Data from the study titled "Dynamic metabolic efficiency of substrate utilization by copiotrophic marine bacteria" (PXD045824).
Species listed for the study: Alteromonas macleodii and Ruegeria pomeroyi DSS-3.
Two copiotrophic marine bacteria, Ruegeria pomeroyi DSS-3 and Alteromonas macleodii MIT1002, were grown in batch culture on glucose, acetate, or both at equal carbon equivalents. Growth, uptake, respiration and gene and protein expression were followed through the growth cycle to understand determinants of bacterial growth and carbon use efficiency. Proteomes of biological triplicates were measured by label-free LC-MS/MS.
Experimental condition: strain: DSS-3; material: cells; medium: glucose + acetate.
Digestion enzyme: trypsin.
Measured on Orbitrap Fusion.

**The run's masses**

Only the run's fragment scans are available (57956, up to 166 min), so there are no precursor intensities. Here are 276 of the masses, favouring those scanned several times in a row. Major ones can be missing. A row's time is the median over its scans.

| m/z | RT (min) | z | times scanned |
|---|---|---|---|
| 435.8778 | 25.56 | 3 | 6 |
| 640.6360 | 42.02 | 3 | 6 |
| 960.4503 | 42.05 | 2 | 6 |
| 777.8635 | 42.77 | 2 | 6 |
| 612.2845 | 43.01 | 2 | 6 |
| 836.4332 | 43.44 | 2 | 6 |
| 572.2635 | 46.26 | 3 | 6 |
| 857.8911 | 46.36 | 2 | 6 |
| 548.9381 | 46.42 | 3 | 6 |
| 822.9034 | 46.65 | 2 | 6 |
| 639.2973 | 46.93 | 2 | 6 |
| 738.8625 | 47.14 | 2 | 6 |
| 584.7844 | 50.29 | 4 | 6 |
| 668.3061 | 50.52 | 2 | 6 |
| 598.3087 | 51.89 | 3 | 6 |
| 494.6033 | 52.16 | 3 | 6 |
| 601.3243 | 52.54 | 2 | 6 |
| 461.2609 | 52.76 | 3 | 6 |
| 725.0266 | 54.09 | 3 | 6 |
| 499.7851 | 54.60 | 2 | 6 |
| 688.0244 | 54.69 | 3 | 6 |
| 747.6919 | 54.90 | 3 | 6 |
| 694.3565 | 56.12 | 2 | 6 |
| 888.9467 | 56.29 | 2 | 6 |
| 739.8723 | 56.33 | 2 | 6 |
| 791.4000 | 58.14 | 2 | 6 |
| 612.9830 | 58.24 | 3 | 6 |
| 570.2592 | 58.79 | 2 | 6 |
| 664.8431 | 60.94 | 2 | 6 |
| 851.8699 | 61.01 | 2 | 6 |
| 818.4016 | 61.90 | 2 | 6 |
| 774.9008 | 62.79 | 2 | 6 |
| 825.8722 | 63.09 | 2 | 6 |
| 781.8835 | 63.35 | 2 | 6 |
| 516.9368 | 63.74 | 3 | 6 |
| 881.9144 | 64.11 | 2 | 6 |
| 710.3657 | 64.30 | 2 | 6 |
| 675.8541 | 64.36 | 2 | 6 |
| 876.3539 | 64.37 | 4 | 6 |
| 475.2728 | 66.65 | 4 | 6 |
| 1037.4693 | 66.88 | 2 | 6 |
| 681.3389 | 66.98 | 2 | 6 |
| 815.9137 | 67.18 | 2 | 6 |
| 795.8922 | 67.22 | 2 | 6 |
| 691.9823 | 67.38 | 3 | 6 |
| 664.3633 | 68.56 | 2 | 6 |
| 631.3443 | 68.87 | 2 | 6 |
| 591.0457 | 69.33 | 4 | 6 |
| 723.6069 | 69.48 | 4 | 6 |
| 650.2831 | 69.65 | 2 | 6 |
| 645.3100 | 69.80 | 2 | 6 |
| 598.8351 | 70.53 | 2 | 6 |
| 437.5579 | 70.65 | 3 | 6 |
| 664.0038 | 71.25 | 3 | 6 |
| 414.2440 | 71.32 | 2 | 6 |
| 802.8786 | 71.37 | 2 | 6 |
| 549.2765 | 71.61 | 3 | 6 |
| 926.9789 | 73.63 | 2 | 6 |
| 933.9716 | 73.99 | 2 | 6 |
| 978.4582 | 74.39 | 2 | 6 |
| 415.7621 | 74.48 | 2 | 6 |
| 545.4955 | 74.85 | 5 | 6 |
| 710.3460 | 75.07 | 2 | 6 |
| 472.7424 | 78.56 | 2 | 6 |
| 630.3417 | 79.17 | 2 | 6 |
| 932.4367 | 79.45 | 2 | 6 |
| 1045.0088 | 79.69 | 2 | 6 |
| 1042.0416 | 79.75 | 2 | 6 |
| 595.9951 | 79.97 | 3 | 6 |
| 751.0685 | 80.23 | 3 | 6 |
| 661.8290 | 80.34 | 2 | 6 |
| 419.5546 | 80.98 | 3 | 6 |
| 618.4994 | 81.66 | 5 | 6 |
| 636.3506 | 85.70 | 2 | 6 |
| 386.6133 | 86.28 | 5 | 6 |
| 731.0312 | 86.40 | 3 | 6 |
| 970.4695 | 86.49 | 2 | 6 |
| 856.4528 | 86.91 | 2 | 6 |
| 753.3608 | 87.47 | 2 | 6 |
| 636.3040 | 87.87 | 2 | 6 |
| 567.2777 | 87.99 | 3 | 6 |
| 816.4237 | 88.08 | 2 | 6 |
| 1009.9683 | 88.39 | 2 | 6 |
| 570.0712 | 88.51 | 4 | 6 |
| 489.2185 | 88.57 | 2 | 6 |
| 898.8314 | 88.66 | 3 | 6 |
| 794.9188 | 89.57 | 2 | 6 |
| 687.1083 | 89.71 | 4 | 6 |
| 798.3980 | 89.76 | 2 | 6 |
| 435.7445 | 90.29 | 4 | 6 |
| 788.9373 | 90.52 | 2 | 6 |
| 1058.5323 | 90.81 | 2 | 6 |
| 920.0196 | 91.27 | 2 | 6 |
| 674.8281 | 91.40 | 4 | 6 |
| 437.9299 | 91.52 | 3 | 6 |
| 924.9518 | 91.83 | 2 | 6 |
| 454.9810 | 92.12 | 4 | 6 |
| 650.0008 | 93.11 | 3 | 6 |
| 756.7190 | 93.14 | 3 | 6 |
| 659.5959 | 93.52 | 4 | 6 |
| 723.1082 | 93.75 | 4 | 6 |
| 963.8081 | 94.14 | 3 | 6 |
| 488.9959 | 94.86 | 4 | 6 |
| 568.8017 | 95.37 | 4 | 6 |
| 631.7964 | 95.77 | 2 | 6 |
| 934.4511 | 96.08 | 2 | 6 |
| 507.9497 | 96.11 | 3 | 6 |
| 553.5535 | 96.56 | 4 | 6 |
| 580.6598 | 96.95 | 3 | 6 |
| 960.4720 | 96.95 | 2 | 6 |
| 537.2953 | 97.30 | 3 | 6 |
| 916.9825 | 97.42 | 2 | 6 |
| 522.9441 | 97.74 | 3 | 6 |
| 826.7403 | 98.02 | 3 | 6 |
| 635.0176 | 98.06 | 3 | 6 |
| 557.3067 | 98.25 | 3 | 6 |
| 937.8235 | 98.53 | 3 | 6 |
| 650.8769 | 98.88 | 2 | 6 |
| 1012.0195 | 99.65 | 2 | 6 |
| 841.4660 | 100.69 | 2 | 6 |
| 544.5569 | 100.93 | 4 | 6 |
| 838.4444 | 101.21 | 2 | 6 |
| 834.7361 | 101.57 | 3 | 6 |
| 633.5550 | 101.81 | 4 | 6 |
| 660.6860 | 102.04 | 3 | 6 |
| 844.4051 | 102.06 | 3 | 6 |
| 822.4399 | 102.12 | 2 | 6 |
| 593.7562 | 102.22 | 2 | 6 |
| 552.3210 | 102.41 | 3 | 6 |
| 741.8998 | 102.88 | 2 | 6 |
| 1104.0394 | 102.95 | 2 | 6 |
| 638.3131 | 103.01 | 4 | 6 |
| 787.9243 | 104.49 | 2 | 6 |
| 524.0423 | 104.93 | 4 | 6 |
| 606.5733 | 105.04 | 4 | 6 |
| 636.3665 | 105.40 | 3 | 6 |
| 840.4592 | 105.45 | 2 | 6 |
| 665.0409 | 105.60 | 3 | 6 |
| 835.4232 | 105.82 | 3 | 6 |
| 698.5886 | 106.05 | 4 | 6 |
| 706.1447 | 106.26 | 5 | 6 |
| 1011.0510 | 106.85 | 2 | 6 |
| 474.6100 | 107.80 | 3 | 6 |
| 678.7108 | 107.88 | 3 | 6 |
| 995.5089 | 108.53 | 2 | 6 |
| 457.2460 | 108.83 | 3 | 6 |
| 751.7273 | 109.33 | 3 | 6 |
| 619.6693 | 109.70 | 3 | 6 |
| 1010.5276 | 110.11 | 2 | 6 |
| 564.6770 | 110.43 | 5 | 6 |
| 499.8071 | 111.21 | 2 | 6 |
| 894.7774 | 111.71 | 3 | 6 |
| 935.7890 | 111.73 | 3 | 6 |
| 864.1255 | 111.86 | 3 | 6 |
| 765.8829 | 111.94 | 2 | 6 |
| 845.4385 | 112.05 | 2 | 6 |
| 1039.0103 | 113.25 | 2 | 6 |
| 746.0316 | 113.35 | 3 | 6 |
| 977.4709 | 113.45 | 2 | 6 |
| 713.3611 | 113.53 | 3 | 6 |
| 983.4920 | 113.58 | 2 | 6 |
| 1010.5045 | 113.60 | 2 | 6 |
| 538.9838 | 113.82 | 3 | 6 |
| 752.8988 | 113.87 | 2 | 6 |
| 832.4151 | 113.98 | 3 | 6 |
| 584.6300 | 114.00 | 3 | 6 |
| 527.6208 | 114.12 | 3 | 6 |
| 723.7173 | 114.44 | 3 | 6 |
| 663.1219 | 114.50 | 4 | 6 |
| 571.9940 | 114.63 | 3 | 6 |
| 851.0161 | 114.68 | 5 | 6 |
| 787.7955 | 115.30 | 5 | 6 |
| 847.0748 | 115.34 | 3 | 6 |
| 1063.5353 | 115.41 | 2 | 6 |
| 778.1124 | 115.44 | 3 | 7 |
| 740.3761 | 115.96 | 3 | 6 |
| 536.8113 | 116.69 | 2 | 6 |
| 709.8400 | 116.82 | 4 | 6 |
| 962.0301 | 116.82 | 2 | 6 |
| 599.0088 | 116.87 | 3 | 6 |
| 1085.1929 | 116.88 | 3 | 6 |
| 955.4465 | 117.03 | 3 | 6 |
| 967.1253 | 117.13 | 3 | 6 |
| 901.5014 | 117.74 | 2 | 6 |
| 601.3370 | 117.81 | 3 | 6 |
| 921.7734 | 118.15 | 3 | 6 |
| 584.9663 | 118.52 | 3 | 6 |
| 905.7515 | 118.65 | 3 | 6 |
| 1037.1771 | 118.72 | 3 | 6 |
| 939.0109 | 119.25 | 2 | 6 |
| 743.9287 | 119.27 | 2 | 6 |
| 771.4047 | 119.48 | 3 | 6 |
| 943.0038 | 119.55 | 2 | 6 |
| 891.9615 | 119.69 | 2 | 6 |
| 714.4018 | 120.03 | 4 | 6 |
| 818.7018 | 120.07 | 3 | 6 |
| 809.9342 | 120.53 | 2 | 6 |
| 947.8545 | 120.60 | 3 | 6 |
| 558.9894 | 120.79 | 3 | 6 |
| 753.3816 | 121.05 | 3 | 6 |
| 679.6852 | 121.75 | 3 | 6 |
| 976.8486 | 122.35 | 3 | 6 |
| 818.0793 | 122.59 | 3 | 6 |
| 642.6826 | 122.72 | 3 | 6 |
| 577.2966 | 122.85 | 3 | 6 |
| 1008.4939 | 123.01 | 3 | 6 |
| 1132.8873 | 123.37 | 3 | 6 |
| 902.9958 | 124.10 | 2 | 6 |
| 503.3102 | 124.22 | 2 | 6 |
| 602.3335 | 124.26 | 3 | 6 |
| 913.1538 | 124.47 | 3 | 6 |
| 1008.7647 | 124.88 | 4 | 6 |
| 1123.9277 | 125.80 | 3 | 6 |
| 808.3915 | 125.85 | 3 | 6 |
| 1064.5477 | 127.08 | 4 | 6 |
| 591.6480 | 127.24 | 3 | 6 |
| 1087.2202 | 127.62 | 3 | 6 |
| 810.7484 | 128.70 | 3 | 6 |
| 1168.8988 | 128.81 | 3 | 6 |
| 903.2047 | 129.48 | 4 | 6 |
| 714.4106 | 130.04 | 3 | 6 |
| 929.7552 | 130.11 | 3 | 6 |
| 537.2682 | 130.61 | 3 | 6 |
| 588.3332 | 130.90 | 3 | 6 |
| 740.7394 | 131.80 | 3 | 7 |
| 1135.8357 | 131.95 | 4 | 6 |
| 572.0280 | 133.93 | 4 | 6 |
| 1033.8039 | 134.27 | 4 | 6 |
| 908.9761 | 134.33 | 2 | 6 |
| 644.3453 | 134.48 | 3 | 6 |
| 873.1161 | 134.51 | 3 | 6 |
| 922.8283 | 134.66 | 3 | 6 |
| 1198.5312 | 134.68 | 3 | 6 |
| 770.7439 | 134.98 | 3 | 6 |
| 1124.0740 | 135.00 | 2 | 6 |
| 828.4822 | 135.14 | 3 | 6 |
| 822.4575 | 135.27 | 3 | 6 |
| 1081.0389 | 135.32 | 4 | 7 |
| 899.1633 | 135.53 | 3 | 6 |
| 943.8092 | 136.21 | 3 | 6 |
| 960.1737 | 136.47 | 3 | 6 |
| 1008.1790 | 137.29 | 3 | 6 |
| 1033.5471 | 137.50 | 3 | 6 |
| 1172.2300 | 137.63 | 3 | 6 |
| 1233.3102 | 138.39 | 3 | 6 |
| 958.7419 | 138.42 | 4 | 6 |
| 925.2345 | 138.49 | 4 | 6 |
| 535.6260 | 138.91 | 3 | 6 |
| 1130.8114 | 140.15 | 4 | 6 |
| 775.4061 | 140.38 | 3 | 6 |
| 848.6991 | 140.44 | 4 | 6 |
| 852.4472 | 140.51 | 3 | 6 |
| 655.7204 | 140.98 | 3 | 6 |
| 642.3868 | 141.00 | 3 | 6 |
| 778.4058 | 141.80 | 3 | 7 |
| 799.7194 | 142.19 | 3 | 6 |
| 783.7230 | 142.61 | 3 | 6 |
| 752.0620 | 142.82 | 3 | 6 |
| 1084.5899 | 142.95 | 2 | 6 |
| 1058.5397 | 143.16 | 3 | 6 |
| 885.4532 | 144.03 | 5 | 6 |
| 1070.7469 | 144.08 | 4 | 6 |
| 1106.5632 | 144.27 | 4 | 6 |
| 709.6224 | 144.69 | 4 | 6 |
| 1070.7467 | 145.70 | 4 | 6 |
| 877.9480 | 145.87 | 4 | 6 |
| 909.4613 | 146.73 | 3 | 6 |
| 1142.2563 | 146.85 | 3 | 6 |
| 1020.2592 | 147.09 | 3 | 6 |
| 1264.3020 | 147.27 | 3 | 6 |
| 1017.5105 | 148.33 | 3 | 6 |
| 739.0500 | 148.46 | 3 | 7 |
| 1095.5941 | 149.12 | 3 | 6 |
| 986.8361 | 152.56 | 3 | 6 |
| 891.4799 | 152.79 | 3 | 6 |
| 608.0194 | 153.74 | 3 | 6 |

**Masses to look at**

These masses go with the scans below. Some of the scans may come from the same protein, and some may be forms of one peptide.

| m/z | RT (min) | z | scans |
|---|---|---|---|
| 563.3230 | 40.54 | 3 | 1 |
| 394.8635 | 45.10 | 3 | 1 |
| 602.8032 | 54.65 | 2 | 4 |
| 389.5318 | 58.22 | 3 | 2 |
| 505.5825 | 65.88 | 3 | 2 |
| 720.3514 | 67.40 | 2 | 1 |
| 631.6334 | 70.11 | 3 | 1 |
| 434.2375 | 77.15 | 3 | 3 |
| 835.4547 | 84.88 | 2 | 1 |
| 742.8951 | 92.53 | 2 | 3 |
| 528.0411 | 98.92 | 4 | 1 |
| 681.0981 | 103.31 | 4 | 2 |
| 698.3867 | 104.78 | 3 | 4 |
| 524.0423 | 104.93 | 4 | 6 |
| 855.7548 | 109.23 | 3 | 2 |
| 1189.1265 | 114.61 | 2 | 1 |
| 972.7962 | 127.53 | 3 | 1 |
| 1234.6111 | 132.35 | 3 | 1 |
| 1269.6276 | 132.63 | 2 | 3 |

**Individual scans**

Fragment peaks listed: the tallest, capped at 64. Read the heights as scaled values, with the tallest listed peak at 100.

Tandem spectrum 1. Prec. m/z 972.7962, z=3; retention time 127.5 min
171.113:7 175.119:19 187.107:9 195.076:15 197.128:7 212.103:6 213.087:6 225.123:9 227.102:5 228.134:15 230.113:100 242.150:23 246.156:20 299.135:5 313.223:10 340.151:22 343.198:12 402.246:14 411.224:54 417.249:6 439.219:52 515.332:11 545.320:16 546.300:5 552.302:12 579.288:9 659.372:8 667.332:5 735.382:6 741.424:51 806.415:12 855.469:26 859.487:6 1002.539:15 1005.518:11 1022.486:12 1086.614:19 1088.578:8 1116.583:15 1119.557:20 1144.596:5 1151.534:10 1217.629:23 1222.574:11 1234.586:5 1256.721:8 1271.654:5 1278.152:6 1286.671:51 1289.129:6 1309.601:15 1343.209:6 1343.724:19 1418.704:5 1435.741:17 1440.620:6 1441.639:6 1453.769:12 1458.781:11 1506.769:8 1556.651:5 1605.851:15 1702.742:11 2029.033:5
Ranking:
- (pyro)-QIDVLDANGGSNDQAFATNFNPEINLR | 99%
Protein: Saccharopine dehydrogenase (SPO0601, Q5LVU4)
Peak assignments:
175.119: y_1+
402.246: y_3+
515.332: y_4+
741.424: y_6+
855.469: y_7+
1002.539: y_8+
1116.583: y_9+
1217.629: y_10+
1435.741: y_12+
1506.769: y_13+
1289.129: y_24++
225.123: b_2+
340.151: b_3+
439.219: b_4+
552.302: b_5+
667.332: b_6+
1418.704: y_12-NH3+
197.128: a_2+
411.224: a_4+
Likely also present: LQFDMSAETDAGVAFDAR (2+), giving b_2+ 242.150, y_2+ 246.156, y_5+ 579.288, y_7+ 735.382, y_8+ 806.415, y_10+ 1022.486, y_11+ 1151.534, y_12+ 1222.574, y_13+ 1309.601, y_16+ 1702.742

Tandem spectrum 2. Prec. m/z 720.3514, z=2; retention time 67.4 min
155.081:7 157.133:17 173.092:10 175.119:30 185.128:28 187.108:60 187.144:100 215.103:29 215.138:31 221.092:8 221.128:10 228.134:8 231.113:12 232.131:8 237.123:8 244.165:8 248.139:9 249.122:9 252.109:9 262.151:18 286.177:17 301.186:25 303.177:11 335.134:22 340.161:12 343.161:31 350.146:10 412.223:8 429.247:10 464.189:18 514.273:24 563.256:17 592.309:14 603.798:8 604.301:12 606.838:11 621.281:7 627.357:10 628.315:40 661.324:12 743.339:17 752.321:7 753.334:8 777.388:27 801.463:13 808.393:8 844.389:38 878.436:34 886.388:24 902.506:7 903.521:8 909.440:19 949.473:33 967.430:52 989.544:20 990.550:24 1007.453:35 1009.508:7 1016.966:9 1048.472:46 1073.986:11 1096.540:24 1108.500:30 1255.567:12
Ranking:
- IAFTYTDNPNGAR | 99%
Protein: Phosphoribosylformylglycinamidine synthase subunit PurQ (purQ, Q5LS78)
Peak assignments:
175.119: y_1+
303.177: y_3+
514.273: y_5+
628.315: y_6+
743.339: y_7+
844.389: y_8+
1007.453: y_9+
1108.500: y_10+
1255.567: y_11+
185.128: b_2+
157.133: a_2+
340.161: PNGA internal
Likely also present: DVQFATGQYQGPK (2+), giving b_2+ 215.103, y_2+ 244.165, y_3+ 301.186, b_3+ 343.161, y_4+ 429.247, y_5+ 592.309, y_7+ 777.388, y_8+ 878.436, y_9+ 949.473, y_10+ 1096.540

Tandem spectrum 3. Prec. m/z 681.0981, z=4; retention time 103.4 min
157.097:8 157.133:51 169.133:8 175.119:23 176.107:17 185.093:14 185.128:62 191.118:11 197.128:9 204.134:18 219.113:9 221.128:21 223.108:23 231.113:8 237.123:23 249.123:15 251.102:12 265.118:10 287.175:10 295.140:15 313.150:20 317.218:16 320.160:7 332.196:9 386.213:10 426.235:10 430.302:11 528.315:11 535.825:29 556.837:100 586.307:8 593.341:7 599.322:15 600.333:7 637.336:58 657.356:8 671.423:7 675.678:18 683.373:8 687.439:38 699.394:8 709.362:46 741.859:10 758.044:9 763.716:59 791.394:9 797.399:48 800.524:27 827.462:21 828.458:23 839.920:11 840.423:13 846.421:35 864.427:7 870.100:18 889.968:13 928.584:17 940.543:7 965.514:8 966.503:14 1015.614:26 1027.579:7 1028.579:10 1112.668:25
Ranking:
- IAFTYTDNPNGARDDIAGILSANRR | 90%
Protein: Phosphoribosylformylglycinamidine synthase subunit PurQ (purQ, Q5LS78)
Peak assignments:
175.119: y_1+
535.825: y_10++
593.341: y_11++
599.322: y_17+++
637.336: y_18+++
675.678: y_19+++
709.362: y_20+++
763.716: y_21+++
797.399: y_22+++
846.421: y_23+++
870.100: y_24+++
185.128: b_2+
332.196: b_3+
586.307: y_5-NH3+
699.394: y_6-NH3+
889.968: y_17-NH3++
157.133: a_2+
191.118: AF-CO internal
219.113: AF internal
221.128: FT-CO internal
231.113: FT-H2O internal
237.123: TY-CO internal
249.123: FT internal
265.118: TY internal
320.160: AFT internal
Likely also present: YSPSQISAVILGK (2+), giving y_2+ 204.134, b_2+ 251.102, y_3+ 317.218, y_4+ 430.302, y_7+ 687.439, y_8+ 800.524, y_9+ 928.584, y_10+ 1015.614, y_11+ 1112.668

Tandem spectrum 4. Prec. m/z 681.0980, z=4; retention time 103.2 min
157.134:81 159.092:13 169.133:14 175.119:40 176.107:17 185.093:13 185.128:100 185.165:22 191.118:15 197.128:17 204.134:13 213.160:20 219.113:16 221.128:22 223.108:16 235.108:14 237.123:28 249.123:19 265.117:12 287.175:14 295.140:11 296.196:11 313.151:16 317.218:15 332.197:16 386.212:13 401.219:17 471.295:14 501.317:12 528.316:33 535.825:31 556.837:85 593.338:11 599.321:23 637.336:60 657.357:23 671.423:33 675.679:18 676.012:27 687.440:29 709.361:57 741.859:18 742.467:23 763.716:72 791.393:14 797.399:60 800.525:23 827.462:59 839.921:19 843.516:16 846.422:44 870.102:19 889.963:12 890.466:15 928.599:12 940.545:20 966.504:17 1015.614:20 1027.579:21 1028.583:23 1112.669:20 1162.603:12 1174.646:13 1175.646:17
The same precursor as scan 3 and at about the same time. Recurring here: scan 3's y_17+++, y_18+++, y_19+++, y_20+++, y_21+++, y_22+++, y_23+++ and y_24+++.
Ranking:
- IAFTYTDNPNGARDDIAGILSANRR | 90%
Protein: Phosphoribosylformylglycinamidine synthase subunit PurQ (purQ, Q5LS78)
Peak assignments:
175.119: y_1+
535.825: y_10++
593.338: y_11++
599.321: y_17+++
637.336: y_18+++
675.679: y_19+++
709.361: y_20+++
763.716: y_21+++
797.399: y_22+++
846.422: y_23+++
870.102: y_24+++
185.128: b_2+
332.197: b_3+
889.963: y_17-NH3++
157.134: a_2+
191.118: AF-CO internal
219.113: AF internal
221.128: FT-CO internal
237.123: TY-CO internal
249.123: FT internal
265.117: TY internal
676.012: y_19+++ 13C
890.466: y_17-NH3++ 13C
Likely also present: YSPSQISAVILGK (2+), giving y_2+ 204.134, y_3+ 317.218, y_7+ 687.440, y_8+ 800.525, y_10+ 1015.614, y_11+ 1112.669

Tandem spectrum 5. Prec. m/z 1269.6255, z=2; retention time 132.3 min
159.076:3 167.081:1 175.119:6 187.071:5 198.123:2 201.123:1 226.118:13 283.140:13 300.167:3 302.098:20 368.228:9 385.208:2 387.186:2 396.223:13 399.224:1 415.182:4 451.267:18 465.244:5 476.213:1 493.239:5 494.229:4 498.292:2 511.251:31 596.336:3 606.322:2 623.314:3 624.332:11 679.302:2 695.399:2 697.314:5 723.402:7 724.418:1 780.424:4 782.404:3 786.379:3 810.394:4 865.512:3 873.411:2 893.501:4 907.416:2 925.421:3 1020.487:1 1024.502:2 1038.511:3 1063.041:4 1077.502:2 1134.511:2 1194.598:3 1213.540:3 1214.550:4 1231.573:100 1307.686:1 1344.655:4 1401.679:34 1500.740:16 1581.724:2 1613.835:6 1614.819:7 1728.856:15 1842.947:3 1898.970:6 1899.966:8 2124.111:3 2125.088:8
Ranking:
- DADLPQGIDIVGIPGGFSYGDYLR | 99%
Protein: Phosphoribosylformylglycinamidine synthase subunit PurQ (purQ, Q5LS78)
Peak assignments:
175.119: y_1+
451.267: y_3+
623.314: y_5+
786.379: y_6+
873.411: y_7+
1020.487: y_8+
1077.502: y_9+
1134.511: y_10+
1231.573: y_11+
1344.655: y_12+
1401.679: y_13+
1500.740: y_14+
1613.835: y_15+
1728.856: y_16+
1898.970: y_18+
187.071: b_2+
302.098: b_3+
415.182: b_4+
697.314: b_7+
810.394: b_8+
925.421: b_9+
1038.511: b_10+
1194.598: b_12+
1307.686: b_13+
1214.550: y_11-NH3+
494.229: b_5-H2O+
679.302: b_7-H2O+
907.416: b_9-H2O+
159.076: a_2+
387.186: a_4+
782.404: a_8+
198.123: PQ-CO internal
226.118: PQ internal
283.140: PQG internal
385.208: DIVG internal
396.223: LPQG internal
399.224: GIDI internal
511.251: PQGID internal
624.332: PQGIDI internal
1899.966: y_18+ 13C

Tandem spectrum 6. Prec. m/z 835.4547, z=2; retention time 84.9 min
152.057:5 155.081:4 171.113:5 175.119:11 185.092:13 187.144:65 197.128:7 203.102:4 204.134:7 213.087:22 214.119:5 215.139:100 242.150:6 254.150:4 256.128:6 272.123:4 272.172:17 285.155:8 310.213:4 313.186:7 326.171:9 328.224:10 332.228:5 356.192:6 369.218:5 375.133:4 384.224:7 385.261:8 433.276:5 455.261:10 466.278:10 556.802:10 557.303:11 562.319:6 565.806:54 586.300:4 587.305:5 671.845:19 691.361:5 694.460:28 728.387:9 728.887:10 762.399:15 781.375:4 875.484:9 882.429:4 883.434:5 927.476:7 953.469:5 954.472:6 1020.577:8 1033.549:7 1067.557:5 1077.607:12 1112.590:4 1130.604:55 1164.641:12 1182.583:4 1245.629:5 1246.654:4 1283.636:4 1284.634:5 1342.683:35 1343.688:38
Ranking:
- TLLPDPGTLAEETKGK | 99%
Protein: Saccharopine dehydrogenase (SPO0601, Q5LVU4)
Peak assignments:
204.134: y_2+
332.228: y_3+
433.276: y_4+
562.319: y_5+
691.361: y_6+
762.399: y_7+
875.484: y_8+
1033.549: y_10+
1130.604: y_11+
565.806: y_11++
1245.629: y_12+
1342.683: y_13+
671.845: y_13++
728.387: y_14++
215.139: b_2+
328.224: b_3+
1112.590: y_11-H2O+
556.802: y_11-H2O++
197.128: b_2-H2O+
310.213: b_3-H2O+
187.144: a_2+
155.081: PG internal
185.092: PD-CO internal
213.087: PD internal
256.128: PGT internal
326.171: LPD internal
557.303: y_11-H2O++ 13C
728.887: y_14++ 13C
1343.688: y_13+ 13C

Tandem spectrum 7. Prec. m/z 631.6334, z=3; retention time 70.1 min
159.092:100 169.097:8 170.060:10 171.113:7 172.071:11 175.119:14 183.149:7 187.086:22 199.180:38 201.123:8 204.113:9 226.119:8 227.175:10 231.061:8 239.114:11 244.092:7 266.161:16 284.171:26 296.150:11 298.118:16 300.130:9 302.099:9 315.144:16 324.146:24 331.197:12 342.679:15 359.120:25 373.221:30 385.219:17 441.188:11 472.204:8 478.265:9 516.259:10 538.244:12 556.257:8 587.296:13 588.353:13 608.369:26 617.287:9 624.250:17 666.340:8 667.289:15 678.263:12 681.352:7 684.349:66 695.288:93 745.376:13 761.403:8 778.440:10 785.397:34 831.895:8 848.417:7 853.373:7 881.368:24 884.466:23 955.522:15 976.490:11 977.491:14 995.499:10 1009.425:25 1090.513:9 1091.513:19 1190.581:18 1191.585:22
Ranking:
- HWENGAWQVTPAMTHK | 99%
Protein: Saccharopine dehydrogenase (SPO0601, Q5LVU4)
Peak assignments:
284.171: y_2+
385.219: y_3+
516.259: y_4+
587.296: y_5+
684.349: y_6+
342.679: y_6++
785.397: y_7+
884.466: y_8+
324.146: b_2+
624.250: b_5+
695.288: b_6+
881.368: b_7+
441.188: b_7++
1009.425: b_8+
266.161: y_2-H2O+
666.340: y_6-H2O+
995.499: y_9-NH3+
678.263: b_6-NH3+
296.150: a_2+
667.289: a_6+
853.373: a_7+
169.097: PA internal
172.071: NG internal
201.123: VT internal
239.114: TH internal
244.092: EN internal
315.144: WQ internal
538.244: PAMTH internal
159.092: immonium W

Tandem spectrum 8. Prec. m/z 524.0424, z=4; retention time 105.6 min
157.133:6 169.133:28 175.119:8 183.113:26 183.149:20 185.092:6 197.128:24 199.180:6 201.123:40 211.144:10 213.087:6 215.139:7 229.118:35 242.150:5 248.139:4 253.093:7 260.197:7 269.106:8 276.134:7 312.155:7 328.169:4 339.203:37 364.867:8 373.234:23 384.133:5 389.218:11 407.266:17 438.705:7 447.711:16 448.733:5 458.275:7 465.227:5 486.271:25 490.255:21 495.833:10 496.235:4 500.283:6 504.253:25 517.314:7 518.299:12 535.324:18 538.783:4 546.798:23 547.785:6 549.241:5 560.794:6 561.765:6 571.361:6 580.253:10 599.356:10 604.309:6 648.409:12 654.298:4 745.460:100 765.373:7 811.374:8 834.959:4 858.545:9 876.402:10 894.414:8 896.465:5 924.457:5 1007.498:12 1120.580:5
Ranking:
- IDPVMHDGKEIIPIQFLK | 99%
Protein: Saccharopine dehydrogenase (SPO0601, Q5LVU4)
Peak assignments:
260.197: y_2+
407.266: y_3+
535.324: y_4+
648.409: y_5+
745.460: y_6+
373.234: y_6++
858.545: y_7+
834.959: y_14++
229.118: b_2+
561.765: b_10++
517.314: y_4-H2O+
518.299: y_4-NH3+
201.123: a_2+
312.155: DPV internal
328.169: PVM internal
339.203: PIQ internal
384.133: MHD internal
389.218: IQF internal
465.227: PVMH internal
486.271: PIQF internal
580.253: PVMHD internal
599.356: PIQFL internal

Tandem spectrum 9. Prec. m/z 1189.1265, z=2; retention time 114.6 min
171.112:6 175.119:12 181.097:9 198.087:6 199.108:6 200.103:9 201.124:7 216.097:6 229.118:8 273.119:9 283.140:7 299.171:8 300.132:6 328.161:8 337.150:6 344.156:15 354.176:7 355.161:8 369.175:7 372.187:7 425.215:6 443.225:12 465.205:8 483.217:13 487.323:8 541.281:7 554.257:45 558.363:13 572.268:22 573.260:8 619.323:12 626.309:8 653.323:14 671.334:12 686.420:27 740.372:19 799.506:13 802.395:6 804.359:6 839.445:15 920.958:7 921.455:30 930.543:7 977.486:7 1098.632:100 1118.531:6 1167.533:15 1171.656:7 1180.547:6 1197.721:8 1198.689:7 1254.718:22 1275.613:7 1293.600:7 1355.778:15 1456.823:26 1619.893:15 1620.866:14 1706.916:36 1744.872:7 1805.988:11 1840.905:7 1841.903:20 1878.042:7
Ranking:
- EVGSQAVSYTTGVPAMIGAAQVLK | 99%
Protein: Saccharopine dehydrogenase (SPO0601, Q5LVU4)
Peak assignments:
487.323: y_4+
558.363: y_5+
686.420: y_7+
799.506: y_8+
930.543: y_9+
1098.632: y_11+
1197.721: y_12+
1254.718: y_13+
1355.778: y_14+
1456.823: y_15+
1619.893: y_16+
1706.916: y_17+
1805.988: y_18+
229.118: b_2+
572.268: b_6+
671.334: b_7+
1180.547: b_12+
355.161: b_4-H2O+
483.217: b_5-H2O+
554.257: b_6-H2O+
653.323: b_7-H2O+
201.124: a_2+
171.112: AV internal
198.087: SQ-H2O internal
200.103: QA internal
216.097: SQ internal
273.119: GSQ internal
299.171: QAV internal
328.161: GAAQ internal
344.156: GSQA internal
372.187: VGSQ internal
541.281: PAMIGA internal

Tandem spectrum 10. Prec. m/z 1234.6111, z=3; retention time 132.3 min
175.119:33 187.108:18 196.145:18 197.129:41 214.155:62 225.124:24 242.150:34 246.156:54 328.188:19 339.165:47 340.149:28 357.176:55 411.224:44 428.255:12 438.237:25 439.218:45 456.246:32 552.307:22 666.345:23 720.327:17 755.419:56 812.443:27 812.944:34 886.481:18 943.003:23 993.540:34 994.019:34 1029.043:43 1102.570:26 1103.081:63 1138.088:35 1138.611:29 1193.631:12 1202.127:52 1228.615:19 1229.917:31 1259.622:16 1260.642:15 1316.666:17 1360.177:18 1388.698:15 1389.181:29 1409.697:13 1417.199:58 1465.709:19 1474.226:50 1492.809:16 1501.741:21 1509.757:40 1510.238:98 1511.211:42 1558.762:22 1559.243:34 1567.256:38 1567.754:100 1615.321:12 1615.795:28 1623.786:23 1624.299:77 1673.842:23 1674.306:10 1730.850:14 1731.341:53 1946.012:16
Ranking:
- QIDVLDANGGSNDQAFATNFNPEINLREVLAEAR | 99%
Protein: Saccharopine dehydrogenase (SPO0601, Q5LVU4)
Peak assignments:
175.119: y_1+
246.156: y_2+
755.419: y_13++
812.443: y_14++
943.003: y_16++
993.540: y_17++
1029.043: y_18++
1102.570: y_19++
1138.088: y_20++
1202.127: y_21++
1259.622: y_22++
1316.666: y_23++
1360.177: y_24++
1388.698: y_25++
1417.199: y_26++
1474.226: y_27++
1509.757: y_28++
1567.256: y_29++
1623.786: y_30++
1730.850: y_32++
242.150: b_2+
357.176: b_3+
456.246: b_4+
1492.809: y_13-NH3+
1193.631: y_21-NH3++
1465.709: y_27-NH3++
1558.762: y_29-NH3++
225.124: b_2-NH3+
339.165: b_3-H2O+
340.149: b_3-NH3+
438.237: b_4-H2O+
439.218: b_4-NH3+
552.307: b_5-NH3+
666.345: b_6-H2O+
214.155: a_2+
1228.615: parent-H2O+++
328.188: IDV internal
812.944: y_14++ 13C
1103.081: y_19++ 13C
1567.754: y_29++ 13C
1624.299: y_30++ 13C
1731.341: y_32++ 13C

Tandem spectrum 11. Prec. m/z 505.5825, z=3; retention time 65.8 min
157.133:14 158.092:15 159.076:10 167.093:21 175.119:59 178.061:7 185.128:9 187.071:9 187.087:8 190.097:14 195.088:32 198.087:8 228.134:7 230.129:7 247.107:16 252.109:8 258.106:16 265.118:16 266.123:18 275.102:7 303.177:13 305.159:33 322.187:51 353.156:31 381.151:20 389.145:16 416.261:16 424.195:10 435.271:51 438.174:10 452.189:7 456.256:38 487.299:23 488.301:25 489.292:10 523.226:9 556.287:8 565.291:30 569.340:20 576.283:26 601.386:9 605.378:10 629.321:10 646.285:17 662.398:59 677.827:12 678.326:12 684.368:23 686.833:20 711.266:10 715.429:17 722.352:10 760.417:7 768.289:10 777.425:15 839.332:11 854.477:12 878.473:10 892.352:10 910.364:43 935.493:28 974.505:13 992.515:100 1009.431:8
Ranking:
- AADAGHGGTDGVALFR | 99%
Protein: Phosphoribosylformylglycinamidine synthase subunit PurQ (purQ, Q5LS78)
Peak assignments:
175.119: y_1+
322.187: y_2+
435.271: y_3+
605.378: y_5+
662.398: y_6+
777.425: y_7+
878.473: y_8+
935.493: y_9+
992.515: y_10+
565.291: y_11++
629.321: y_13++
686.833: y_14++
722.352: y_15++
258.106: b_3+
523.226: b_6+
910.364: b_11+
1009.431: b_12+
158.092: y_1-NH3+
305.159: y_2-NH3+
488.301: y_4-H2O+
974.505: y_10-H2O+
556.287: y_11-H2O++
677.827: y_14-H2O++
678.326: y_14-NH3++
892.352: b_11-H2O+
157.133: AL-CO internal
159.076: GT internal
167.093: GH-CO internal
185.128: AL internal
187.071: AD internal
195.088: GH internal
228.134: GVA internal
252.109: GHG internal
266.123: AGH internal
353.156: HGGT internal
381.151: DAGH internal

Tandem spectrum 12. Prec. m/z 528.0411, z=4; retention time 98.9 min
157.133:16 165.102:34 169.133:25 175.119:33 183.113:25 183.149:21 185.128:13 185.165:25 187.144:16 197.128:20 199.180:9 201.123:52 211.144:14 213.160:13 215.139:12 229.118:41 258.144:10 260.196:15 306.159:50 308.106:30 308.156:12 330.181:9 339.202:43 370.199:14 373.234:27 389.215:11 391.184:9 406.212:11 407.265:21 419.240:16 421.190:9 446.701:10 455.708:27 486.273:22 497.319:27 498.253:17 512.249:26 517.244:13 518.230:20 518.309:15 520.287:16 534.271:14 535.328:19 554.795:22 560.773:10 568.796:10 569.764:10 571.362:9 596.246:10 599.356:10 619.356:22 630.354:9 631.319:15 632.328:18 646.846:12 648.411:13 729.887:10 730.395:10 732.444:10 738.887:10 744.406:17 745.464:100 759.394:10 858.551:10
Relative to scan 8, the neutral mass is about 15.99 Da heavier. Shared peaks include scan 8's b_2+, y_2+, y_3+, y_4+, y_5+, y_6+, y_6++ and y_7+. Moved by the same mass, divided by the ion's charge: that scan's b_10++ to 569.764.
Ranking:
- IDPVM(ox)HDGKEIIPIQFLK | 90%
Protein: Saccharopine dehydrogenase (SPO0601, Q5LVU4)
Peak assignments:
260.196: y_2+
407.265: y_3+
535.328: y_4+
648.411: y_5+
745.464: y_6+
373.234: y_6++
858.551: y_7+
229.118: b_2+
569.764: b_10++
308.156: b_3-H2O+
201.123: a_2+
339.202: PIQ internal
486.273: PIQF internal
599.356: PIQFL internal

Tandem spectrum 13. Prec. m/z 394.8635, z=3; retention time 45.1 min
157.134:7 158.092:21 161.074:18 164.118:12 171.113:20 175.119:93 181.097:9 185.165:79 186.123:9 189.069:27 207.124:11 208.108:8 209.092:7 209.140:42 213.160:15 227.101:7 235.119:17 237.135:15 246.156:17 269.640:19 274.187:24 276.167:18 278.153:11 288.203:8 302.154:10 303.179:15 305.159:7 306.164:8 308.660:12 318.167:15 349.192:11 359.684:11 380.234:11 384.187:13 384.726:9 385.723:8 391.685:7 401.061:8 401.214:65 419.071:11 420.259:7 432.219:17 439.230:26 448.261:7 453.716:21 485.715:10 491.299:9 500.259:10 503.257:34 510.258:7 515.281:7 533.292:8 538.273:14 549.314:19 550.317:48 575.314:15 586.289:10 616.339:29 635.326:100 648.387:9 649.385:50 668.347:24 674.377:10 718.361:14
Ranking:
- VLGMM(ox)PHPER | 90%
- VLGM(ox)MPHPER | 5%
Same sequence; the site is what is uncertain.
Protein: Phosphoribosylformylglycinamidine synthase subunit PurQ (purQ, Q5LS78)
Peak assignments (first sequence):
175.119: y_1+
538.273: y_4+
269.640: y_4++
635.326: y_5+
318.167: y_5++
485.715: y_8++
213.160: b_2+
391.685: b_7++
158.092: y_1-NH3+
384.187: y_3-NH3+
718.361: y_6-CH4SO+
453.716: y_8-CH4SO++
185.165: a_2+
302.154: LGM internal

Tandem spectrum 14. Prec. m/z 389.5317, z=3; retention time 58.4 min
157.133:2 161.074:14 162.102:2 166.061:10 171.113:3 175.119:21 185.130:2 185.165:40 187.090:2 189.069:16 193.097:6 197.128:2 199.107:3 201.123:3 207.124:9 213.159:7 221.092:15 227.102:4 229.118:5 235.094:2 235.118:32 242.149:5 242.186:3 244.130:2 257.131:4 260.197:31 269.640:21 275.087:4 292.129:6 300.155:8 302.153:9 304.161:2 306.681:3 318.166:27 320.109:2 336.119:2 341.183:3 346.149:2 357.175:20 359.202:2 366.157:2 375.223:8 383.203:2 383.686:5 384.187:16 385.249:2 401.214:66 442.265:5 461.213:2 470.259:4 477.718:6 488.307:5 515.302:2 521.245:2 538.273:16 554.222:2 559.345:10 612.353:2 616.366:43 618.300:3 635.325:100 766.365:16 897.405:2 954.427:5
Compared with scan 13, the neutral mass is about 16.00 Da lighter. Shared peaks include that scan's b_2+, y_1+, y_4+, y_4++, y_5+ and y_5++. Shifted by that mass, divided by the ion's charge: that scan's b_7++ to 383.686, y_8++ to 477.718.
Ranking:
- VLGMMPHPER | 99%
Protein: Phosphoribosylformylglycinamidine synthase subunit PurQ (purQ, Q5LS78)
Peak assignments:
175.119: y_1+
304.161: y_2+
538.273: y_4+
269.640: y_4++
635.325: y_5+
318.166: y_5++
897.405: y_7+
954.427: y_8+
477.718: y_8++
213.159: b_2+
766.365: b_7+
383.686: b_7++
383.203: y_3-H2O+
384.187: y_3-NH3+
521.245: y_4-NH3+
618.300: y_5-NH3+
185.165: a_2+
242.186: a_3+
161.074: GM-CO internal
171.113: LG internal
189.069: GM internal
199.107: PE-CO internal
207.124: PH-CO internal
227.102: PE internal
235.118: PH internal
302.153: LGM internal
320.109: GMM internal
366.157: MPH internal
461.213: PHPE internal

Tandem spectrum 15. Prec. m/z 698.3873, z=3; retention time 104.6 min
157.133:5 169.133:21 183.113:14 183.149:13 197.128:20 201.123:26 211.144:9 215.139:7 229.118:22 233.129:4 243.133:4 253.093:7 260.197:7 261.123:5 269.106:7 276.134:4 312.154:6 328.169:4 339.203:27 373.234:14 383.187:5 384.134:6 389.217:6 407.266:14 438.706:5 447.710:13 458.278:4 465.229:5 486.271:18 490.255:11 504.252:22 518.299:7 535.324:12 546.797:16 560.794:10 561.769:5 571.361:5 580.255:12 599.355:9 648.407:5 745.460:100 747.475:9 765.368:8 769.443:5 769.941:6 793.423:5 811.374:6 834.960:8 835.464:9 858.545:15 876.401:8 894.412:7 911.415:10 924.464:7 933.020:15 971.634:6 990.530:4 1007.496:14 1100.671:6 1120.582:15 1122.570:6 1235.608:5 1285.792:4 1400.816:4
Same neutral mass as scan 8, in a different charge state. The peaks in common include that scan's y_2+, y_3+, y_4+, y_5+, y_6+, y_6++, y_7+ and y_14++.
Ranking:
- IDPVMHDGKEIIPIQFLK | 99%
Protein: Saccharopine dehydrogenase (SPO0601, Q5LVU4)
Peak assignments:
260.197: y_2+
407.266: y_3+
535.324: y_4+
648.407: y_5+
745.460: y_6+
373.234: y_6++
858.545: y_7+
971.634: y_8+
1100.671: y_9+
1285.792: y_11+
1400.816: y_12+
769.443: y_13++
834.960: y_14++
933.020: y_16++
990.530: y_17++
229.118: b_2+
561.769: b_10++
1235.608: b_11+
518.299: y_4-NH3+
201.123: a_2+
169.133: PV-CO internal
183.149: IP-CO internal
197.128: PV internal
211.144: IP internal
215.139: EI-CO internal
243.133: EI internal
253.093: HD internal
269.106: MH internal
276.134: QF internal
312.154: DPV internal
328.169: PVM internal
339.203: PIQ internal
384.134: MHD internal
389.217: IQF internal
465.229: PVMH internal
486.271: PIQF internal
580.255: PVMHD internal
599.355: PIQFL internal
769.941: y_13++ 13C
835.464: y_14++ 13C

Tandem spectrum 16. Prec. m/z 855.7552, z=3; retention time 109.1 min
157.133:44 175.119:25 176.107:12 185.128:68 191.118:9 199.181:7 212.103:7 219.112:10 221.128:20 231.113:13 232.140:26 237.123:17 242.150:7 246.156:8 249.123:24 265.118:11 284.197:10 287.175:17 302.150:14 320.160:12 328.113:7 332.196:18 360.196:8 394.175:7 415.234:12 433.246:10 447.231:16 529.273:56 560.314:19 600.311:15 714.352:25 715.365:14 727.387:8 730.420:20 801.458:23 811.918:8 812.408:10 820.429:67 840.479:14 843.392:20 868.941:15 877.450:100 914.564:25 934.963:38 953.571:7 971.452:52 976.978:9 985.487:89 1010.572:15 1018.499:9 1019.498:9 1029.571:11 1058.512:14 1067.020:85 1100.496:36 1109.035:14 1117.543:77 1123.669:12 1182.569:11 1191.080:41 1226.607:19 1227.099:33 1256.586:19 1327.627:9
Against scan 4, this peptide measures about 156.12 Da lighter. The peaks in common include scan 4's b_2+, b_3+ and y_1+.
Ranking:
- IAFTYTDNPNGARDDIAGILSANR | 90%
Protein: Phosphoribosylformylglycinamidine synthase subunit PurQ (purQ, Q5LS78)
Peak assignments:
175.119: y_1+
360.196: y_3+
447.231: y_4+
560.314: y_5+
730.420: y_7+
801.458: y_8+
1029.571: y_10+
820.429: y_16++
877.450: y_17++
934.963: y_18++
985.487: y_19++
1067.020: y_20++
1117.543: y_21++
1191.080: y_22++
1226.607: y_23++
185.128: b_2+
332.196: b_3+
433.246: b_4+
811.918: y_16-NH3++
868.941: y_17-NH3++
976.978: y_19-NH3++
1058.512: y_20-NH3++
1109.035: y_21-NH3++
1182.569: y_22-NH3++
415.234: b_4-H2O+
157.133: a_2+
191.118: AF-CO internal
212.103: NP internal
219.112: AF internal
221.128: FT-CO internal
231.113: FT-H2O internal
237.123: TY-CO internal
242.150: IAG internal
249.123: FT internal
265.118: TY internal
302.150: AFT-H2O internal
320.160: AFT internal
1227.099: y_23++ 13C
Likely also present: LGIPLKEQMILAGVEGAENAPAEGR (3+), giving y_2+ 232.140, b_3+ 284.197, y_5+ 529.273, y_6+ 600.311, y_7+ 714.352, y_8+ 843.392, y_10+ 971.452, b_9+ 1010.572, y_11+ 1100.496, y_13+ 1256.586, y_14+ 1327.627

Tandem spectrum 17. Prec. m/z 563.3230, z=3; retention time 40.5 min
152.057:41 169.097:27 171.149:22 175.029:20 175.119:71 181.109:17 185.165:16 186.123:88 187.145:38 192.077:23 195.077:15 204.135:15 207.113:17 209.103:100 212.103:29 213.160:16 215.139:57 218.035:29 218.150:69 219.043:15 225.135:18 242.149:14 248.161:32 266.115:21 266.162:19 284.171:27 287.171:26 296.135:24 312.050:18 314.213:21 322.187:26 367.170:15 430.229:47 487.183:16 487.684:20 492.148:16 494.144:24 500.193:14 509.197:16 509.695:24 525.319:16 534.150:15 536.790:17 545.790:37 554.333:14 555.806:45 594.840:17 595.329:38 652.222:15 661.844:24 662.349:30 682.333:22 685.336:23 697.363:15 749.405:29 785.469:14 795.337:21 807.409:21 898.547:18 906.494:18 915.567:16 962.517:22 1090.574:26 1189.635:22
Ranking:
- GKTLVVGAGGVSHAAVHK | 90%
Protein: Saccharopine dehydrogenase (SPO0601, Q5LVU4)
Peak assignments:
284.171: y_2+
525.319: y_5+
749.405: y_7+
962.517: y_10+
1090.574: y_12+
545.790: y_12++
1189.635: y_13+
595.329: y_13++
186.123: b_2+
287.171: b_3+
266.162: y_2-H2O+
536.790: y_12-H2O++
169.097: b_2-NH3+
242.149: AAV internal
296.135: SHA internal
367.170: SHAA internal

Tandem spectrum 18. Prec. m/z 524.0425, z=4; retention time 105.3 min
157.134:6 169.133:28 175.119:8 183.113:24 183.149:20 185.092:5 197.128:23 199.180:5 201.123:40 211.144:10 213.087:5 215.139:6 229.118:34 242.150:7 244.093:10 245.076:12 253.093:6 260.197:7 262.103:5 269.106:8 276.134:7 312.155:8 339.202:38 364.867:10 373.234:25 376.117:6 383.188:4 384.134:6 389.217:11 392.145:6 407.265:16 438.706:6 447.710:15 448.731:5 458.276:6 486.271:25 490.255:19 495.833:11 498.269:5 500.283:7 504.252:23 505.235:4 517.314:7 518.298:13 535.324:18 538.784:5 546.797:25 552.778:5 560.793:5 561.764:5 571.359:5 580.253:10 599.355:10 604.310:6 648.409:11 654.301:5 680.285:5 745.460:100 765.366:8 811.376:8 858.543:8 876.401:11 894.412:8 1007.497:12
Same precursor as scan 8 and at about the same time. The peaks in common include scan 8's b_10++, y_2+, y_3+, y_4+, y_5+, y_6+, y_6++ and y_7+.
Ranking:
- IDPVMHDGKEIIPIQFLK | 90%
Protein: Saccharopine dehydrogenase (SPO0601, Q5LVU4)
Peak assignments:
260.197: y_2+
407.265: y_3+
535.324: y_4+
648.409: y_5+
745.460: y_6+
373.234: y_6++
858.543: y_7+
229.118: b_2+
561.764: b_10++
517.314: y_4-H2O+
518.298: y_4-NH3+
201.123: a_2+
312.155: DPV internal
339.202: PIQ internal
384.134: MHD internal
389.217: IQF internal
486.271: PIQF internal
580.253: PVMHD internal
599.355: PIQFL internal

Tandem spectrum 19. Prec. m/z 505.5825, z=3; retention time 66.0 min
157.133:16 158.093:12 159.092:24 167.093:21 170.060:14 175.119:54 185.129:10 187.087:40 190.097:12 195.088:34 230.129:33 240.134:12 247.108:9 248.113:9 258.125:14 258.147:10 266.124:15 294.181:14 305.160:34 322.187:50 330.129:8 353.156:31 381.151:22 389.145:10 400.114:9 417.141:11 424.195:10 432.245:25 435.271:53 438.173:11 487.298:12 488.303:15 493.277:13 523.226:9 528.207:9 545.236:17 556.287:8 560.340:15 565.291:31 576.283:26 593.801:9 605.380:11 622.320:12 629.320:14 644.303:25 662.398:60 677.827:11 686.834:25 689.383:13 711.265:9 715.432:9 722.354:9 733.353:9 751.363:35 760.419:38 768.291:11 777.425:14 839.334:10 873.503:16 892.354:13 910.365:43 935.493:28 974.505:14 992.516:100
The same precursor as scan 11 and at about the same time. The peaks in common include that scan's y_6+, y_7+, y_9+, y_10+, y_11++, y_13++, y_14++ and y_15++.
Ranking:
- AADAGHGGTDGVALFR | 99%
Protein: Phosphoribosylformylglycinamidine synthase subunit PurQ (purQ, Q5LS78)
Peak assignments:
175.119: y_1+
322.187: y_2+
435.271: y_3+
605.380: y_5+
662.398: y_6+
777.425: y_7+
935.493: y_9+
992.516: y_10+
565.291: y_11++
593.801: y_12++
629.320: y_13++
686.834: y_14++
722.354: y_15++
523.226: b_6+
910.365: b_11+
158.093: y_1-NH3+
305.160: y_2-NH3+
974.505: y_10-H2O+
556.287: y_11-H2O++
677.827: y_14-H2O++
892.354: b_11-H2O+
157.133: AL-CO internal
167.093: GH-CO internal
185.129: AL internal
195.088: GH internal
266.124: AGH internal
353.156: HGGT internal
381.151: DAGH internal
Likely also present: KWDDVLAEKGVEK (3+), giving y_4+ 432.245, b_4+ 545.236, y_5+ 560.340, b_5+ 644.303, y_6+ 689.383, y_7+ 760.419, y_8+ 873.503

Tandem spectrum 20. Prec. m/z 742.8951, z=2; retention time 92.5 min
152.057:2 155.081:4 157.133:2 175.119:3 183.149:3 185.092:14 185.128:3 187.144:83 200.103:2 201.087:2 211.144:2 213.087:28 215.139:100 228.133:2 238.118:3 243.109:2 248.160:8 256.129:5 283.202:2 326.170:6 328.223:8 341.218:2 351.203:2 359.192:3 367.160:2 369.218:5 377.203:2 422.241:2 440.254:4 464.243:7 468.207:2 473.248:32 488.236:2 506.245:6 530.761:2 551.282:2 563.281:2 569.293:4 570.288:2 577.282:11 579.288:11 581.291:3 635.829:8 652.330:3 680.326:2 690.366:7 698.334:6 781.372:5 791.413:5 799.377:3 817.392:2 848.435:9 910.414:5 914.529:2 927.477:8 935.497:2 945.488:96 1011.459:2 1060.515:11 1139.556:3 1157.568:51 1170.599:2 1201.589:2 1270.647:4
Against scan 6, this peptide measures about 185.12 Da lighter. The peaks in common include scan 6's b_2+ and b_3+. Shifted by that mass: that scan's y_4+ to 248.160 (y_2+ here), y_5+ to 377.203 (y_3+ here), y_6+ to 506.245 (y_4+ here), y_7+ to 577.282 (y_5+ here), y_8+ to 690.366 (y_6+ here).
Ranking:
- TLLPDPGTLAEETK | 99%
Protein: Saccharopine dehydrogenase (SPO0601, Q5LVU4)
Peak assignments:
248.160: y_2+
377.203: y_3+
506.245: y_4+
577.282: y_5+
690.366: y_6+
791.413: y_7+
848.435: y_8+
945.488: y_9+
473.248: y_9++
1060.515: y_10+
530.761: y_10++
1157.568: y_11+
579.288: y_11++
1270.647: y_12+
635.829: y_12++
215.139: b_2+
328.223: b_3+
359.192: y_3-H2O+
488.236: y_4-H2O+
927.477: y_9-H2O+
464.243: y_9-H2O++
1139.556: y_11-H2O+
187.144: a_2+
155.081: PG internal
157.133: LA-CO internal
183.149: LP-CO internal
185.092: PD-CO internal
185.128: LA internal
201.087: AE internal
211.144: LP internal
213.087: PD internal
238.118: PGT-H2O internal
256.129: PGT internal
326.170: LPD internal
367.160: PDPG internal
468.207: PDPGT internal
569.293: PGTLAE internal
581.291: PDPGTL internal

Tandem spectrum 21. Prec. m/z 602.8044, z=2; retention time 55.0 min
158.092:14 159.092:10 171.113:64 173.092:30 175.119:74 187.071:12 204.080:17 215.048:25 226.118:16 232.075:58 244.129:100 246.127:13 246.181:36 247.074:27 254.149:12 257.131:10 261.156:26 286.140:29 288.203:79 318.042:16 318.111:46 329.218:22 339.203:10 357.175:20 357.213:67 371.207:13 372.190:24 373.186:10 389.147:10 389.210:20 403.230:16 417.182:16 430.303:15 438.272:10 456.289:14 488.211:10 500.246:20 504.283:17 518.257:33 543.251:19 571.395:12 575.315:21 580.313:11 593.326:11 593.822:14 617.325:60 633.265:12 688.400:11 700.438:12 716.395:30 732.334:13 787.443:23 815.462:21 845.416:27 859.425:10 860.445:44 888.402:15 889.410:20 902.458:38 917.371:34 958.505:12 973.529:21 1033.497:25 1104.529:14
Ranking:
- AC(cam)IGDIATGQAK | 90%
Protein: Saccharopine dehydrogenase (SPO0601, Q5LVU4)
Peak assignments:
403.230: y_4+
504.283: y_5+
575.315: y_6+
688.400: y_7+
860.445: y_9+
973.529: y_10+
232.075: b_2+
204.080: a_2+
Likely also present: VAMDAVVEQNK (2+), giving b_2+ 171.113, y_2+ 261.156, b_4+ 417.182, y_4+ 518.257, y_5+ 617.325, y_6+ 716.395, y_8+ 902.458, y_9+ 1033.497, y_10+ 1104.529

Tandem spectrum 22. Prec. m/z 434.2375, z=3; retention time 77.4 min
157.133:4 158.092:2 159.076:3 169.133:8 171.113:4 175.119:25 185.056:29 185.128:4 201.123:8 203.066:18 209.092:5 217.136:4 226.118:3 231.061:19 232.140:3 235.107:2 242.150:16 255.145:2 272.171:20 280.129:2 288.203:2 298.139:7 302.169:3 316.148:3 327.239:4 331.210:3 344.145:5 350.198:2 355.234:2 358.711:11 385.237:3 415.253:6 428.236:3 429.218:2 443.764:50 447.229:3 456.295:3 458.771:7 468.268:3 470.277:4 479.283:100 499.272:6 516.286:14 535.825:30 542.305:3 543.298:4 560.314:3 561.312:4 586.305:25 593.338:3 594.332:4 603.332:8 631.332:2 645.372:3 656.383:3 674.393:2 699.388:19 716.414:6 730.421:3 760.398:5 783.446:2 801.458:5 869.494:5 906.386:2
Relative to scan 4, this peptide measures about 1420.67 Da lighter. Shared peaks include scan 4's y_1+, y_10++ and y_11++.
Ranking:
- DDIAGILSANRR | 99%
Protein: Phosphoribosylformylglycinamidine synthase subunit PurQ (purQ, Q5LS78)
Peak assignments:
175.119: y_1+
603.332: y_5+
302.169: y_5++
716.414: y_6+
358.711: y_6++
415.253: y_7++
443.764: y_8++
479.283: y_9++
535.825: y_10++
593.338: y_11++
231.061: b_2+
344.145: b_3+
158.092: y_1-NH3+
499.272: y_4-NH3+
586.305: y_5-NH3+
699.388: y_6-NH3+
350.198: y_6-NH3++
869.494: y_8-NH3+
470.277: y_9-H2O++
203.066: a_2+
316.148: a_3+
428.236: parent-H2O+++
157.133: IA-CO internal
159.076: SA internal
171.113: GI internal
185.128: IA internal
201.123: LS internal
242.150: IAG internal
355.234: IAGI internal
429.218: SANR internal

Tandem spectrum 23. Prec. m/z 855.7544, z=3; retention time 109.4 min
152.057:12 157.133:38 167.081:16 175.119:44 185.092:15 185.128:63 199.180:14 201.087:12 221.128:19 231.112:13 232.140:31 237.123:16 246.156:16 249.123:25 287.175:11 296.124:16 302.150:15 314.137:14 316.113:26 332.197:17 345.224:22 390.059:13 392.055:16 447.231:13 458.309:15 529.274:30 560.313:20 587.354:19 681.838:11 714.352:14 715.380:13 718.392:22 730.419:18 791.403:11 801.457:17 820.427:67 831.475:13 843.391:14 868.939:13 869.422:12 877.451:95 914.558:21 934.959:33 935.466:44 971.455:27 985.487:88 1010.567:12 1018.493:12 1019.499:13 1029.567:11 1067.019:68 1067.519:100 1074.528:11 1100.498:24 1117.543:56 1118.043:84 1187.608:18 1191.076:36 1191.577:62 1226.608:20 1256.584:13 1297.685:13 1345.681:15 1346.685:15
Same precursor as scan 16 and at about the same time. Shared peaks include scan 16's y_10+, y_16++, y_17++, y_18++, y_19++, y_20++, y_21++ and y_22++.
Ranking:
- IAFTYTDNPNGARDDIAGILSANR | 90%
Protein: Phosphoribosylformylglycinamidine synthase subunit PurQ (purQ, Q5LS78)
Peak assignments:
175.119: y_1+
447.231: y_4+
560.313: y_5+
730.419: y_7+
801.457: y_8+
1029.567: y_10+
820.427: y_16++
877.451: y_17++
934.959: y_18++
985.487: y_19++
1067.019: y_20++
1117.543: y_21++
1191.076: y_22++
185.128: b_2+
332.197: b_3+
868.939: y_17-NH3++
157.133: a_2+
221.128: FT-CO internal
231.112: FT-H2O internal
249.123: FT internal
935.466: y_18++ 13C
1067.519: y_20++ 13C
1118.043: y_21++ 13C
1191.577: y_22++ 13C
Likely also present: LGIPLKEQMILAGVEGAENAPAEGR (3+), giving y_2+ 232.140, y_5+ 529.274, y_7+ 714.352, y_8+ 843.391, y_10+ 971.455, b_9+ 1010.567, y_11+ 1100.498, y_13+ 1256.584

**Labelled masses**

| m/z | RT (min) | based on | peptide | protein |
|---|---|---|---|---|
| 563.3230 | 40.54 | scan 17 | GKTLVVGAGGVSHAAVHK | Saccharopine dehydrogenase (Q5LVU4) |
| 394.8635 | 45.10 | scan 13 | VLGMM(ox)PHPER (site uncertain) | purQ |
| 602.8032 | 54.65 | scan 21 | AC(cam)IGDIATGQAK | Saccharopine dehydrogenase (Q5LVU4) |
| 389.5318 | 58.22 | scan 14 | VLGMMPHPER | purQ |
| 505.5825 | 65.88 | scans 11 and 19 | AADAGHGGTDGVALFR | purQ |
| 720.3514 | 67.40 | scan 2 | IAFTYTDNPNGAR | purQ |
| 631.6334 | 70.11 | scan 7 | HWENGAWQVTPAMTHK | Saccharopine dehydrogenase (Q5LVU4) |
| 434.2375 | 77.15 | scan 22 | DDIAGILSANRR | purQ |
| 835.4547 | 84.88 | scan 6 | TLLPDPGTLAEETKGK | Saccharopine dehydrogenase (Q5LVU4) |
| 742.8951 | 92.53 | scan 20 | TLLPDPGTLAEETK | Saccharopine dehydrogenase (Q5LVU4) |
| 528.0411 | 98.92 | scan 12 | IDPVM(ox)HDGKEIIPIQFLK | Saccharopine dehydrogenase (Q5LVU4) |
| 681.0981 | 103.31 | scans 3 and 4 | IAFTYTDNPNGARDDIAGILSANRR | purQ |
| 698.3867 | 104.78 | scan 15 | IDPVMHDGKEIIPIQFLK | Saccharopine dehydrogenase (Q5LVU4) |
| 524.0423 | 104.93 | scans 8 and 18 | IDPVMHDGKEIIPIQFLK | Saccharopine dehydrogenase (Q5LVU4) |
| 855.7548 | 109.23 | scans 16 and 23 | IAFTYTDNPNGARDDIAGILSANR | purQ |
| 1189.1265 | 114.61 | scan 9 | EVGSQAVSYTTGVPAMIGAAQVLK | Saccharopine dehydrogenase (Q5LVU4) |
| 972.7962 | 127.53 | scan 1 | (pyro)-QIDVLDANGGSNDQAFATNFNPEINLR | Saccharopine dehydrogenase (Q5LVU4) |
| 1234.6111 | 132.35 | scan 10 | QIDVLDANGGSNDQAFATNFNPEINLREVLAEAR | Saccharopine dehydrogenase (Q5LVU4) |
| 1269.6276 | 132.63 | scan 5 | DADLPQGIDIVGIPGGFSYGDYLR | purQ |

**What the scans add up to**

- Scans 1, 6, 7, 8, 9, 10, 12, 15, 17, 18, 20 and 21: 9 peptides of Saccharopine dehydrogenase (SPO0601, Q5LVU4). These scans cover residues 2-19, 164-213, 272-317 and 339-362 of its 403 residues.
- Scans 2, 3, 4, 5, 11, 13, 14, 16, 19, 22 and 23: 7 peptides of Phosphoribosylformylglycinamidine synthase subunit PurQ (purQ, Q5LS78). These scans cover residues 35-58 and 163-213 of its 222 residues.